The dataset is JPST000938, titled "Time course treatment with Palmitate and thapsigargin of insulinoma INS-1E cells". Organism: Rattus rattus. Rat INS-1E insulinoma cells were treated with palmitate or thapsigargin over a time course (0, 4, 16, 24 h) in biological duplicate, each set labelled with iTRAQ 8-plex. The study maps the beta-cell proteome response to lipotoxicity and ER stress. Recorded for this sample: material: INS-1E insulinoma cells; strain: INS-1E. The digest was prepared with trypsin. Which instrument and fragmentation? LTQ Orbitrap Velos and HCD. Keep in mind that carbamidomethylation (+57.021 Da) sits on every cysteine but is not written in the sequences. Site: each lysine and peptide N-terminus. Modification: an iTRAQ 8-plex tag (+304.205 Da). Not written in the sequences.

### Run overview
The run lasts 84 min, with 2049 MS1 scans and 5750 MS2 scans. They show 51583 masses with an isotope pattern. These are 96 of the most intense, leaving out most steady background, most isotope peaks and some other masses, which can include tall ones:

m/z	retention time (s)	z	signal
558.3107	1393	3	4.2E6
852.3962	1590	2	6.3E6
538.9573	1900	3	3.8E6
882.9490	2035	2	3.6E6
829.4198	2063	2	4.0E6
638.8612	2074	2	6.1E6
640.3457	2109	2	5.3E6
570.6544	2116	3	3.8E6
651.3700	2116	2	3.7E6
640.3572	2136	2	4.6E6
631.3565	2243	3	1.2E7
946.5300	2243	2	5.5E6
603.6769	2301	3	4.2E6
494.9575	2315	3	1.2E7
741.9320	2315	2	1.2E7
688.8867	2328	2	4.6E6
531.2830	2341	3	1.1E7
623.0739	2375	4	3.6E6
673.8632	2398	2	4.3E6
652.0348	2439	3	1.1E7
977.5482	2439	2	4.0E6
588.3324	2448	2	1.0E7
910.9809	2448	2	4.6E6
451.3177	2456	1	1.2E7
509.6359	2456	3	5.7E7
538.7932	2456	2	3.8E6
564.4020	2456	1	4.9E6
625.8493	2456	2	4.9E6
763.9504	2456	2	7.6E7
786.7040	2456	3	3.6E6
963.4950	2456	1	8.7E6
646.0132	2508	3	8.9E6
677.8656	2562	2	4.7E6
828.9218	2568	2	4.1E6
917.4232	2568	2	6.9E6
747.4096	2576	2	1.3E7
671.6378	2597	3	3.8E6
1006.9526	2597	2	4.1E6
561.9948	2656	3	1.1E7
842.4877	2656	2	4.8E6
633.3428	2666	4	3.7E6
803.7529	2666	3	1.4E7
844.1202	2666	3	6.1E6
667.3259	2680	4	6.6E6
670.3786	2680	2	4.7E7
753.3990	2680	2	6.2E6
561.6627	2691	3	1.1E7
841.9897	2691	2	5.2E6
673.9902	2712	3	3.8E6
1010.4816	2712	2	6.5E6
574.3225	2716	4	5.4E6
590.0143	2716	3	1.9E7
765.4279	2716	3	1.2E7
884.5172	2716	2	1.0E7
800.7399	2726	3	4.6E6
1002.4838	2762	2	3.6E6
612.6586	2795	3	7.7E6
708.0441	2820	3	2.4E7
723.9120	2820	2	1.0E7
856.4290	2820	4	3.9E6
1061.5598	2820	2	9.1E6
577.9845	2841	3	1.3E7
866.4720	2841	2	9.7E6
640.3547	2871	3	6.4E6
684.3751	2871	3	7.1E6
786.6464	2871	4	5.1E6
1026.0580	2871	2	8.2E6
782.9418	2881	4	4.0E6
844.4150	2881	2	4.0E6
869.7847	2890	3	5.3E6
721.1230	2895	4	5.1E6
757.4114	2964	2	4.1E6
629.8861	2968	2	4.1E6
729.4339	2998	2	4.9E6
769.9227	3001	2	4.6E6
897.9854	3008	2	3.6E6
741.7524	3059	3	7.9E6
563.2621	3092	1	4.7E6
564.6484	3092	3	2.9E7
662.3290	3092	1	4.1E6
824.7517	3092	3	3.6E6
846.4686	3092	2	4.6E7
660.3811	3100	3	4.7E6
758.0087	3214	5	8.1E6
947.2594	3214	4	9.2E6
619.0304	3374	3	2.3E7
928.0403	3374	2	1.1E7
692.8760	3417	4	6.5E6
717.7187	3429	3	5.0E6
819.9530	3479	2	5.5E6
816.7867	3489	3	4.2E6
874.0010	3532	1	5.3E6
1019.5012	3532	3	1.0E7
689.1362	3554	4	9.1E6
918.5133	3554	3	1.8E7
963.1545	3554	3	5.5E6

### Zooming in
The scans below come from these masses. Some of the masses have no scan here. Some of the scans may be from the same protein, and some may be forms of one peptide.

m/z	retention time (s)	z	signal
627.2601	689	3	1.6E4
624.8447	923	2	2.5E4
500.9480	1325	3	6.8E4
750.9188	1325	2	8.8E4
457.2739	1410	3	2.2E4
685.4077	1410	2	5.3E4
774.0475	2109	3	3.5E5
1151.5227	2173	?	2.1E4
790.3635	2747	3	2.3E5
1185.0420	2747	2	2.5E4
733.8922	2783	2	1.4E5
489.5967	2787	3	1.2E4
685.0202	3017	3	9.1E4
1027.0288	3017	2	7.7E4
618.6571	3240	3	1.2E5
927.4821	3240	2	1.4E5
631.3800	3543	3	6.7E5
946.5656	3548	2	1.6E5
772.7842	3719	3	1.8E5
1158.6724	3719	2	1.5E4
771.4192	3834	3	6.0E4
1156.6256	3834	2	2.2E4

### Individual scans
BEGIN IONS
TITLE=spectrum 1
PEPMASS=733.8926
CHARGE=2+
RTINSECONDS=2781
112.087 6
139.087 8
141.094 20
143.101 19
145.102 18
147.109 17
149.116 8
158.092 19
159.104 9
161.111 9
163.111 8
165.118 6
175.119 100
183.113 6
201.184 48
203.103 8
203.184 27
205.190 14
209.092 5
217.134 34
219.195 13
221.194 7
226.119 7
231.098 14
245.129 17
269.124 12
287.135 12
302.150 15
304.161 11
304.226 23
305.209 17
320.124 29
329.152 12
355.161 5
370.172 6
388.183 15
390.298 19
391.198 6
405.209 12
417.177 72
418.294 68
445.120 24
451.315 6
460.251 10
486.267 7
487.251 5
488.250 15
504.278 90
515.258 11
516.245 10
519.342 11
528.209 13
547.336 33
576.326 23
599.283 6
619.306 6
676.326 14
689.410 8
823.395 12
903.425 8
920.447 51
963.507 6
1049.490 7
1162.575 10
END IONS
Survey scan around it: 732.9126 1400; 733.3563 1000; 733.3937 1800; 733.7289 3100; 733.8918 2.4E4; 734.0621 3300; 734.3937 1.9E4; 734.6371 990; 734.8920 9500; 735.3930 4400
Top hit: LEPFGDVTER, 0.99
Source protein: Polypeptide N-acetylgalactosaminyltransferase (Galnt12, D4A849, Rattus norvegicus)
Fragment ions:
Imm-R-NH3	112.087
y1-NH3	158.092
y1	175.119
int TE-CO	203.103
int PF-CO	217.134
int TE	231.098
int PF	245.129
y2-NH3	287.135
int PFG	302.150
y2	304.161
whole tag	305.209
int FGD	320.124
y3-NH3	388.183
a1	390.298
y3	405.209
int PFGD	417.177
b1	418.294
y4-H2O	486.267
y4-NH3	487.251
y4	504.278
y9-H2O^2	516.245
a2	519.342
b2	547.336
y5	619.306
y6	676.326
y7	823.395
y8-NH3	903.425
y8	920.447
b6	963.507
y9	1049.490

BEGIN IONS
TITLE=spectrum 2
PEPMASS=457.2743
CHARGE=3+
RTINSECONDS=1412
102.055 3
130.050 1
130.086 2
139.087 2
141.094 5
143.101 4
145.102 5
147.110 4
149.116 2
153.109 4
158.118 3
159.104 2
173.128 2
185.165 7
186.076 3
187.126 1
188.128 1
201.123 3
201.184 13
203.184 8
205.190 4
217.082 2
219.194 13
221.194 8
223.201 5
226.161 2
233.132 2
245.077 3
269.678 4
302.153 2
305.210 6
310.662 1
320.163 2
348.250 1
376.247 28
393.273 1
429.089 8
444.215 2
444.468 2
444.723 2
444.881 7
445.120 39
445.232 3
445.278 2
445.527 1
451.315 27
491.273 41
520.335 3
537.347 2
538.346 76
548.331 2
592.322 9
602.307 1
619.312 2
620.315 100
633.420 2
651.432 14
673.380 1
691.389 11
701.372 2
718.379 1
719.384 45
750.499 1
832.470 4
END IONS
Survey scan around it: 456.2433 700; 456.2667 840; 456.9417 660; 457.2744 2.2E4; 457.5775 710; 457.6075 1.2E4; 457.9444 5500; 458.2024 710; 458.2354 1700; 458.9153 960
Top hit: EGEVISK, 0.98
Source protein: Isoform 3 of Voltage-dependent L-type calcium channel subunit beta-2 (Cacnb2, Q8VGC3-3, Rattus norvegicus) (or a close relative)
Fragment ions:
Imm-E	102.055
int IS-CO	173.128
int IS	201.123
y1^2	226.161
y2^2	269.678
whole tag	305.210
y1	451.315
b2	491.273
y2-H2O	520.335
y2	538.346
a3	592.322
b3-H2O	602.307
b3	620.315
y3-H2O	633.420
y3	651.432
a4	691.389
b4-H2O	701.372
b4	719.384
y4	750.499
b5	832.470

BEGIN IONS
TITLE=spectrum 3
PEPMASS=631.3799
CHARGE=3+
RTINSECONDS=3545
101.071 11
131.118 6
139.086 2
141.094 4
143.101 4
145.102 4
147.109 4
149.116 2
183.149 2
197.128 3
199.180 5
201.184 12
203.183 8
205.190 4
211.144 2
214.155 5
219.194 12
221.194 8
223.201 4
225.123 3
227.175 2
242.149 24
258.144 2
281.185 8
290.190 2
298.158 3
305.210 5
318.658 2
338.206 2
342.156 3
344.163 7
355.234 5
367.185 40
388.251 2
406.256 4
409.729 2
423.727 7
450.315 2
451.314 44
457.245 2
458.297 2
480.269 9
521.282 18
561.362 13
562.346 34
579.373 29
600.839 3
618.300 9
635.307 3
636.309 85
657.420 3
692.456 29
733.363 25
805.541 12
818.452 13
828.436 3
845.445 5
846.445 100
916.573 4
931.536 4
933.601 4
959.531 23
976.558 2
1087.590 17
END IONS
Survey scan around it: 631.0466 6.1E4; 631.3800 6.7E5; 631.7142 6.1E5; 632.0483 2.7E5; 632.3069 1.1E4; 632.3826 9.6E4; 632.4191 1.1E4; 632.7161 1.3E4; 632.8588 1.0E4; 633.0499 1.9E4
Top hit: TDDPLLQLLQK, 0.99
Source protein: m7GpppX diphosphatase (Dcps, Q8K4F7, Rattus norvegicus)
Fragment ions:
Imm-Q	101.071
int PL-CO	183.149
int LL-CO	199.180
int PL	211.144
int LQ-CO	214.155
int LL	227.175
int LQ	242.149
y2^2	290.190
whole tag	305.210
int LLQ	355.234
b1	406.256
y1	451.314
b2	521.282
y2-H2O	561.362
y2-NH3	562.346
y2	579.373
b3-H2O	618.300
b3	636.309
y3	692.456
b4	733.363
y4	805.541
a5	818.452
b5-H2O	828.436
b5	846.445
y5-NH3	916.573
a6	931.536
y5	933.601
b6	959.531
b7	1087.590

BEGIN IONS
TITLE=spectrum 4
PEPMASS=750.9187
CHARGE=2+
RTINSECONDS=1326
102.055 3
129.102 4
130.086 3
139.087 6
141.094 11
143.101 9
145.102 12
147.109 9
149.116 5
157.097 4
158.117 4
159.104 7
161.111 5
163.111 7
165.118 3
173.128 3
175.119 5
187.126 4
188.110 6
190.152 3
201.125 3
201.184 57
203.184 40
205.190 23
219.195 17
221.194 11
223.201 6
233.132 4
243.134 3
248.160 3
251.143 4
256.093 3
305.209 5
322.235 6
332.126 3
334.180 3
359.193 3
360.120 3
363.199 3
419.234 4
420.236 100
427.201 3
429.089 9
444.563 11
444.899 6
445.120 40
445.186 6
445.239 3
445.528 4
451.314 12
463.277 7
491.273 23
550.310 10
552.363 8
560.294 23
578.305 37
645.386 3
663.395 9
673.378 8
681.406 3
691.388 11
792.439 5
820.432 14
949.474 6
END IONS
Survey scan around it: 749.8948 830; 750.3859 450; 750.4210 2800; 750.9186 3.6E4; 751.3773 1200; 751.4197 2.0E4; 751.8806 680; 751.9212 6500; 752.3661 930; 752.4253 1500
Top hit: DASLEETK, 0.99
Source protein: E3 ubiquitin-protein ligase HUWE1 (Huwe1, P51593, Rattus norvegicus)
Fragment ions:
Imm-E	102.055
int SL-CO	173.128
int SL	201.125
int LE	243.134
whole tag	305.209
b1	420.236
y1	451.314
a2	463.277
b2	491.273
a3	550.310
y2	552.363
b3-H2O	560.294
b3	578.305
y3-H2O	663.395
b4-H2O	673.378
y3	681.406
b4	691.388
y4-H2O	792.439
b5	820.432
b6	949.474

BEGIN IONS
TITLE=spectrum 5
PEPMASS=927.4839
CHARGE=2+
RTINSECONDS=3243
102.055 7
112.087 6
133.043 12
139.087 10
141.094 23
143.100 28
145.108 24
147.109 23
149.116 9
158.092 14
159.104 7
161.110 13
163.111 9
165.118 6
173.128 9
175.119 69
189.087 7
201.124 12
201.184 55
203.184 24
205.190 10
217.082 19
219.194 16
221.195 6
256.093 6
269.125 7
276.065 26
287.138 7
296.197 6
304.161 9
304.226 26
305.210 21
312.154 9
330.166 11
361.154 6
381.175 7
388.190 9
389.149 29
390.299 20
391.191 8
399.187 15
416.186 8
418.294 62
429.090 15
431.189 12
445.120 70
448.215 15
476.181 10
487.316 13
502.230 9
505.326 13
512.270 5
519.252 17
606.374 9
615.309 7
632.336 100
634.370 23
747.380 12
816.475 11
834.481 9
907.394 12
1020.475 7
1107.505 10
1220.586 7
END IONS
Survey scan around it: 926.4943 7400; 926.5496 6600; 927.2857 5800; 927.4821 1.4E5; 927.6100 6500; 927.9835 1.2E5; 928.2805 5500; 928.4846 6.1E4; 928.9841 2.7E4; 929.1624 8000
Top hit: ISELSLCDLAGSER, 0.99
Source protein: Kinesin-like protein (Kif20a, A6J2V3, Rattus norvegicus)
Fragment ions:
Imm-E	102.055
Imm-R-NH3	112.087
Imm-C(cam)	133.043
y1-NH3	158.092
int LS-CO	173.128
y1	175.119
int SE-CO	189.087
int LS	201.124
int SE	217.082
int CD	276.065
y2-NH3	287.138
y2	304.161
whole tag	305.210
int SEL-H2O	312.154
int SEL	330.166
int SLC	361.154
int LCD	389.149
a1	390.299
y3	391.191
b1	418.294
y4-NH3	431.189
y4	448.215
int SLCD	476.181
b2-H2O	487.316
y5-NH3	502.230
b2	505.326
y5	519.252
a3	606.374
y6-NH3	615.309
y6	632.336
b3	634.370
b5-H2O	816.475
b5	834.481
y8	907.394
y9	1020.475
y10	1107.505
y11	1220.586

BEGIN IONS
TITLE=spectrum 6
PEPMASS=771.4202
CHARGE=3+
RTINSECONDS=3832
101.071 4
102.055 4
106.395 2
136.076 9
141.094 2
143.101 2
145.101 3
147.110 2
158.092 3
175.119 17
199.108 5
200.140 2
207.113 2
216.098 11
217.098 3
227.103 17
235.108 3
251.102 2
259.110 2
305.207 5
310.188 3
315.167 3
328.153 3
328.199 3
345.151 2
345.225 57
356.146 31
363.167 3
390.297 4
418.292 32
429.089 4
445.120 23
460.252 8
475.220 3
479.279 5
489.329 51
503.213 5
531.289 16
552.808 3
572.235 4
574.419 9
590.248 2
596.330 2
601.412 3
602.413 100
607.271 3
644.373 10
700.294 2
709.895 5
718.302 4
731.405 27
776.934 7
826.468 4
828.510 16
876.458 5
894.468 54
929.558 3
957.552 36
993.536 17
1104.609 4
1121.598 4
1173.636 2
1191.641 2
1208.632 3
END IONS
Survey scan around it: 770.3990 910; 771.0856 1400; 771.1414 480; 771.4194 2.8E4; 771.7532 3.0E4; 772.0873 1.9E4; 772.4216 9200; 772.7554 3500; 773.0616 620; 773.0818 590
Top hit: IALPEEFSQVYSLADGIR, 0.99
Source protein: Zinc finger ZZ-type and EF-hand domain containing 1 (Zzef1, D3ZG78, Rattus norvegicus)
Fragment ions:
Imm-Q	101.071
Imm-E	102.055
Imm-Y	136.076
y1-NH3	158.092
y1	175.119
int PE-CO	199.108
int FS-CO	207.113
int SQ	216.098
int FS-H2O	217.098
int PE	227.103
int FS	235.108
int YS	251.102
whole tag	305.207
int SQV	315.167
y3-NH3	328.199
int FSQ-H2O	345.151
y3	345.225
int PEE	356.146
int FSQ	363.167
a1	390.297
b1	418.292
y4	460.252
b2	489.329
int PEEF	503.213
y5	531.289
a3	574.419
int PEEFS	590.248
b3	602.413
y6	644.373
int PEEFSQ	718.302
y7	731.405
b5	828.510
y8-H2O	876.458
y8	894.468
a6	929.558
b6	957.552
y9	993.536
b7	1104.609
y10	1121.598
b8-H2O	1173.636
b8	1191.641
y11	1208.632

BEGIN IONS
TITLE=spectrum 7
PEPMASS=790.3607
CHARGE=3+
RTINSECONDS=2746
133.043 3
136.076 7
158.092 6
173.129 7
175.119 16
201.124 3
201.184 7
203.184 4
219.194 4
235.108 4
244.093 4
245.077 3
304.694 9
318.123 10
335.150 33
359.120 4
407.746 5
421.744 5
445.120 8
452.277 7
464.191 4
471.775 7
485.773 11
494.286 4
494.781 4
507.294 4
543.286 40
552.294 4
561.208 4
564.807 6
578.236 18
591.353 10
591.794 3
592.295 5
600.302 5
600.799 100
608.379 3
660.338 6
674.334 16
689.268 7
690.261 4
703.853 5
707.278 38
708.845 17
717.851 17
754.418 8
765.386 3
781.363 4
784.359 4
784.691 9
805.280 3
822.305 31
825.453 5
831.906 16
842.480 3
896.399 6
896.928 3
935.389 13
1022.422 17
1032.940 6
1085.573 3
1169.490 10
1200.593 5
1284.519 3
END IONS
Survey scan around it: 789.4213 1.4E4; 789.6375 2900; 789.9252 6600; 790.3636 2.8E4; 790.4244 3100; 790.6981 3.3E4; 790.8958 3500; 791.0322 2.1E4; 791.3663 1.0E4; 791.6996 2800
Top hit: FRYAQDDFSLDENECR, 0.99
Source protein: Neuronal migration protein doublecortin (Dcx, Q9ESI7, Rattus norvegicus)
Fragment ions:
Imm-C(cam)	133.043
Imm-Y	136.076
y1-NH3	158.092
int SL-CO	173.129
y1	175.119
int SL	201.124
int YA	235.108
int QD	244.093
int DE	245.077
b2^2	304.694
y2-NH3	318.123
y2	335.150
int QDD	359.120
b4^2	421.744
b1	452.277
y3	464.191
b5^2	485.773
b6^2	543.286
y4-NH3	561.208
y4	578.236
b2-NH3	591.353
b7-H2O^2	591.794
b7-NH3^2	592.295
b7^2	600.799
b2	608.379
b8^2	674.334
y5-H2O	689.268
y5-H2O isotope	690.261
y5	707.278
b9-H2O^2	708.845
b9^2	717.851
b3-NH3	754.418
b10-H2O^2	765.386
precursor-H2O^3	784.359
precursor-NH3^3	784.691
y6-NH3	805.280
y6	822.305
b4-NH3	825.453
b11^2	831.906
b4	842.480
y7	935.389
y8	1022.422
b6	1085.573
y9	1169.490
b7	1200.593
y10	1284.519

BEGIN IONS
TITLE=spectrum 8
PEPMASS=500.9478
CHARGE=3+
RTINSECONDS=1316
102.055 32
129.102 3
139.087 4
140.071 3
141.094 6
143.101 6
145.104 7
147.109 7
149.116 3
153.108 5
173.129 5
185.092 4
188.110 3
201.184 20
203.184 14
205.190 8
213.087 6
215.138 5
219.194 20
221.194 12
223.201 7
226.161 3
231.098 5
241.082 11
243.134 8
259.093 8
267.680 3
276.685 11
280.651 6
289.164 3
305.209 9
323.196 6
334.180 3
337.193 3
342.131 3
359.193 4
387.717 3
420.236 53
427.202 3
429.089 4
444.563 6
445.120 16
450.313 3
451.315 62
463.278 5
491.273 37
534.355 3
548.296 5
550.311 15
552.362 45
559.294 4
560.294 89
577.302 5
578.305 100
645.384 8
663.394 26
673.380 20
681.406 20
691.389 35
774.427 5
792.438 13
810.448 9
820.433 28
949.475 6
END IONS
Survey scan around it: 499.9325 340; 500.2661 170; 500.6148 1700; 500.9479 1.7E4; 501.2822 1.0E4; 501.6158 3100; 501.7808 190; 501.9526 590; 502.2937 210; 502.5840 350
The same neutral mass as scan 4, at another charge and at about the same time. The peaks in common include scan 4's b2, b3, b4, b5, b6, y1, y2 and y3.
Top hit: DASLEETK, 0.99
Source protein: E3 ubiquitin-protein ligase HUWE1 (Huwe1, P51593, Rattus norvegicus)
Fragment ions:
Imm-E	102.055
int ET-H2O	213.087
int LE-CO	215.138
y1^2	226.161
int ET	231.098
int EE-H2O	241.082
int LE	243.134
int EE	259.093
y2-H2O^2	267.680
y2^2	276.685
whole tag	305.209
b1	420.236
y1	451.315
a2	463.278
b2	491.273
y2-H2O	534.355
a3	550.311
y2	552.362
b3-H2O	560.294
b3	578.305
y3-H2O	663.394
b4-H2O	673.380
y3	681.406
b4	691.389
y4-H2O	792.438
y4	810.448
b5	820.433
b6	949.475

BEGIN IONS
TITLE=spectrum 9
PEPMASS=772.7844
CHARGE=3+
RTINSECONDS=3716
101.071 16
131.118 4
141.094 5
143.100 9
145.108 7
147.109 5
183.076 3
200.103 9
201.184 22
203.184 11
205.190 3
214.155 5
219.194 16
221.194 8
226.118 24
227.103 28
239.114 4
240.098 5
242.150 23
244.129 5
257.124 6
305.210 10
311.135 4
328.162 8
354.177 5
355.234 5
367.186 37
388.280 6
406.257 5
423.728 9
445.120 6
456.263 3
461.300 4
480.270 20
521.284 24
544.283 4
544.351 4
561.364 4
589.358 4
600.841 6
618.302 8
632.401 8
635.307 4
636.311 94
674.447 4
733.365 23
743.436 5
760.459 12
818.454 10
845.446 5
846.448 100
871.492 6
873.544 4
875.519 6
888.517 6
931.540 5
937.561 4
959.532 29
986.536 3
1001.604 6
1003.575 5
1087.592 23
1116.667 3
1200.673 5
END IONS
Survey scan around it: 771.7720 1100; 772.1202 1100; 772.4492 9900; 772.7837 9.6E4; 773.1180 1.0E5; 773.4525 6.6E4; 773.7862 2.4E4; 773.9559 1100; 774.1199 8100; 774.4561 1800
Against scan 3, this peptide measures about 424.21 Da heavier. Shared peaks include scan 3's b1, b2, b3, b4, b5, b6 and b7. Shifted by that mass: that scan's y1 to 875.519 (y5 here), y2 to 1003.575 (y6 here), y3 to 1116.667 (y7 here).
Top hit: TDDPLLQLLQKAQQP, 0.99
Source protein: m7GpppX diphosphatase (Dcps, Q8K4F7, Rattus norvegicus)
Fragment ions:
Imm-Q	101.071
int AQ	200.103
int LQ-CO	214.155
y2-H2O	226.118
y2-NH3	227.103
int LQ	242.150
y2	244.129
int QQ	257.124
whole tag	305.210
int AQQ	328.162
y3-H2O	354.177
int LLQ	355.234
b1	406.257
b2	521.284
int QK	561.364
b3-H2O	618.302
int QKA	632.401
b3	636.311
int LQK	674.447
b4	733.365
int QKAQ	760.459
a5	818.454
b5	846.448
y5	875.519
a6	931.540
b11^2	937.561
b6	959.532
y6	1003.575
b7	1087.592
y7	1116.667
b8	1200.673

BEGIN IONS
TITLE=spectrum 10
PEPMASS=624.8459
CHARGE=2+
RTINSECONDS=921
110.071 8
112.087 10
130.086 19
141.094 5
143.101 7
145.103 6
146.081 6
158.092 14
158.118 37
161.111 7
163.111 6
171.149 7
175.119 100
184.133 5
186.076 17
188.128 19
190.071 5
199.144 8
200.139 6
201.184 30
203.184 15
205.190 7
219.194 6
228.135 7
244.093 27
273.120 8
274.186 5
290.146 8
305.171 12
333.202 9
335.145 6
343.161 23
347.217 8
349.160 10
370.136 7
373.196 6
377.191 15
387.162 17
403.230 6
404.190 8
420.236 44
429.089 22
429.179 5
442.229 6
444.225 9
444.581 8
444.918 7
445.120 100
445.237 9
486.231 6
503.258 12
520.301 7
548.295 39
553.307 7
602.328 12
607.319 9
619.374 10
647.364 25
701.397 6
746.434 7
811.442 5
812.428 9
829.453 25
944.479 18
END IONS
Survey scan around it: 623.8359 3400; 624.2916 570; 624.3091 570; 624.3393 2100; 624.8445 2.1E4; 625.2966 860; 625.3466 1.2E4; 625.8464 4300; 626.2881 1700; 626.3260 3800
Top hit: DQVVVNDR, 0.99
Source protein: Tissue alpha-L-fucosidase (Fuca1, P17164, Rattus norvegicus)
Fragment ions:
Imm-R-NH3	112.087
y1-NH3	158.092
y1	175.119
y2-NH3	273.120
y2	290.146
y3-NH3	387.162
y3	404.190
b1	420.236
y4-NH3	486.231
y4	503.258
a2	520.301
b2	548.295
y5	602.328
a3	619.374
b3	647.364
y6	701.397
b4	746.434
y7-H2O	811.442
y7-NH3	812.428
y7	829.453

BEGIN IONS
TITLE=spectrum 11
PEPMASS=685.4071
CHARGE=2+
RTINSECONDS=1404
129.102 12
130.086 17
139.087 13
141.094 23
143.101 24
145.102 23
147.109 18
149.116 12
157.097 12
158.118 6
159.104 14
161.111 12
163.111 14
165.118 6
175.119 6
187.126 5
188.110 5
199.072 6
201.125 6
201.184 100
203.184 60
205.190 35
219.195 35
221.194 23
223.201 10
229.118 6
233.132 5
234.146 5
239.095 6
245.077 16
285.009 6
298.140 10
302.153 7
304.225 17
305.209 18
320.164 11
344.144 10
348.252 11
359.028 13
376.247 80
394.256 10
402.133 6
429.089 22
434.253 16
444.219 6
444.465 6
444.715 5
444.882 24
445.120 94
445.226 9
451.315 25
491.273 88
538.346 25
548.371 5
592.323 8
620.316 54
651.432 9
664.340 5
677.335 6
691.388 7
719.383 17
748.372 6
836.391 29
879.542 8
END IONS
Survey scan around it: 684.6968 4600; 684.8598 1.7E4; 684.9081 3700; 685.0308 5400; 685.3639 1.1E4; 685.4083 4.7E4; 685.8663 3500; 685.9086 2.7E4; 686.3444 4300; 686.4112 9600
Same neutral mass as scan 2, at another charge and at about the same time. Recurring here: scan 2's b2, b3, b4, y1, y2 and y3.
Top hit: EGEVISK, 0.99
Source protein: Isoform 3 of Voltage-dependent L-type calcium channel subunit beta-2 (Cacnb2, Q8VGC3-3, Rattus norvegicus) (or a close relative)
Fragment ions:
whole tag	305.209
b1	434.253
y1	451.315
b2	491.273
y2	538.346
a3	592.323
b3	620.316
y3	651.432
a4	691.388
b4	719.383
y5	879.542

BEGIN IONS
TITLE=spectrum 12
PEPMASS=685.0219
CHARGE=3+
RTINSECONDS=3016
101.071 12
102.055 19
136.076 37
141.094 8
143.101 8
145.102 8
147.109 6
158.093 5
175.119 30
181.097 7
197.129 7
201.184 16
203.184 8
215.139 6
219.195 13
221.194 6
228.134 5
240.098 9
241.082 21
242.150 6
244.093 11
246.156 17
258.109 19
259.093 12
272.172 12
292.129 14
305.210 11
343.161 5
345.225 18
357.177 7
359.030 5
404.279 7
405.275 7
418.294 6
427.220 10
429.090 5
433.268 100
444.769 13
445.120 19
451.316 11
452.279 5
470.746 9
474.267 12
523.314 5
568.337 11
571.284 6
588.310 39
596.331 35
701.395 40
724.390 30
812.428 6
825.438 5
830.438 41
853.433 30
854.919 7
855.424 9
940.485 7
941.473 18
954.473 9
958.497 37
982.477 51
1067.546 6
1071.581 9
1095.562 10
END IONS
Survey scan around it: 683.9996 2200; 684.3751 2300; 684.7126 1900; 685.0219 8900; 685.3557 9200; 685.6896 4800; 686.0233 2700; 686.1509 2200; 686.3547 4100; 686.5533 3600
Top hit: QYQEEIQELNEVAR, 0.99
Source protein: FGFR1 oncogene partner 2 homolog (Fgfr1op2, Q6TA25, Rattus norvegicus)
Fragment ions:
Imm-Q	101.071
Imm-E	102.055
Imm-Y	136.076
y1-NH3	158.093
y1	175.119
int LN	228.134
int QE-H2O	240.098
int EE-H2O	241.082
int IQ	242.150
int NE	244.093
y2	246.156
int QE	258.109
int EE	259.093
int YQ	292.129
whole tag	305.210
int NEV	343.161
y3	345.225
int ELN	357.177
a1	405.275
b1	433.268
y8-H2O^2	470.746
y4	474.267
a2	568.337
y5-NH3	571.284
y5	588.310
b2	596.331
y6	701.395
b3	724.390
y7-H2O	812.428
a4	825.438
y7	830.438
b4	853.433
y8-H2O	940.485
y8-NH3	941.473
a5	954.473
y8	958.497
b5	982.477
y9	1071.581
b6	1095.562

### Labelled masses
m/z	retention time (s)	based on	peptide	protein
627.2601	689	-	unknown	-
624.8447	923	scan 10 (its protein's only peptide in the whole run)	DQVVVNDR	Fuca1 (rests on one peptide)
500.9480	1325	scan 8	DASLEETK	Huwe1
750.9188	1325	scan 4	DASLEETK	Huwe1
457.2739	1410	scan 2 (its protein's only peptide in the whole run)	EGEVISK	Cacnb2 (or a close relative) (rests on one peptide)
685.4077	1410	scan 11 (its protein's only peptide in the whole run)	EGEVISK	Cacnb2 (or a close relative) (rests on one peptide)
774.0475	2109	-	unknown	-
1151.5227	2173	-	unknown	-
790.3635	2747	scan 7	FRYAQDDFSLDENECR	Dcx
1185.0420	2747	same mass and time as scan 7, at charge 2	FRYAQDDFSLDENECR	Dcx
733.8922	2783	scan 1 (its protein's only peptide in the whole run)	LEPFGDVTER	Galnt12 (rests on one peptide)
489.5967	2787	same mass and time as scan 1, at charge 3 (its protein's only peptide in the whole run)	LEPFGDVTER	Galnt12 (rests on one peptide)
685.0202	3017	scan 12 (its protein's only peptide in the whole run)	QYQEEIQELNEVAR	Fgfr1op2 (rests on one peptide)
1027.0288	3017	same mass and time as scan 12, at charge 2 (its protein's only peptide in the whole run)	QYQEEIQELNEVAR	Fgfr1op2 (rests on one peptide)
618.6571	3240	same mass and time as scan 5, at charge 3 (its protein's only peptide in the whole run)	ISELSLCDLAGSER	Kif20a (rests on one peptide)
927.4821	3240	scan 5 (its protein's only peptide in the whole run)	ISELSLCDLAGSER	Kif20a (rests on one peptide)
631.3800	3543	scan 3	TDDPLLQLLQK	Dcps
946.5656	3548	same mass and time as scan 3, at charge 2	TDDPLLQLLQK	Dcps
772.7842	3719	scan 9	TDDPLLQLLQKAQQP	Dcps
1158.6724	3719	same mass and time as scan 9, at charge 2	TDDPLLQLLQKAQQP	Dcps
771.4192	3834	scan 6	IALPEEFSQVYSLADGIR	Zzef1
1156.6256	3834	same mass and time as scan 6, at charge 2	IALPEEFSQVYSLADGIR	Zzef1

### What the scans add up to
- Scans 3 and 9: 2 peptides of m7GpppX diphosphatase (Dcps, Q8K4F7, Rattus norvegicus). These scans cover residues 322-336 of its 336 residues.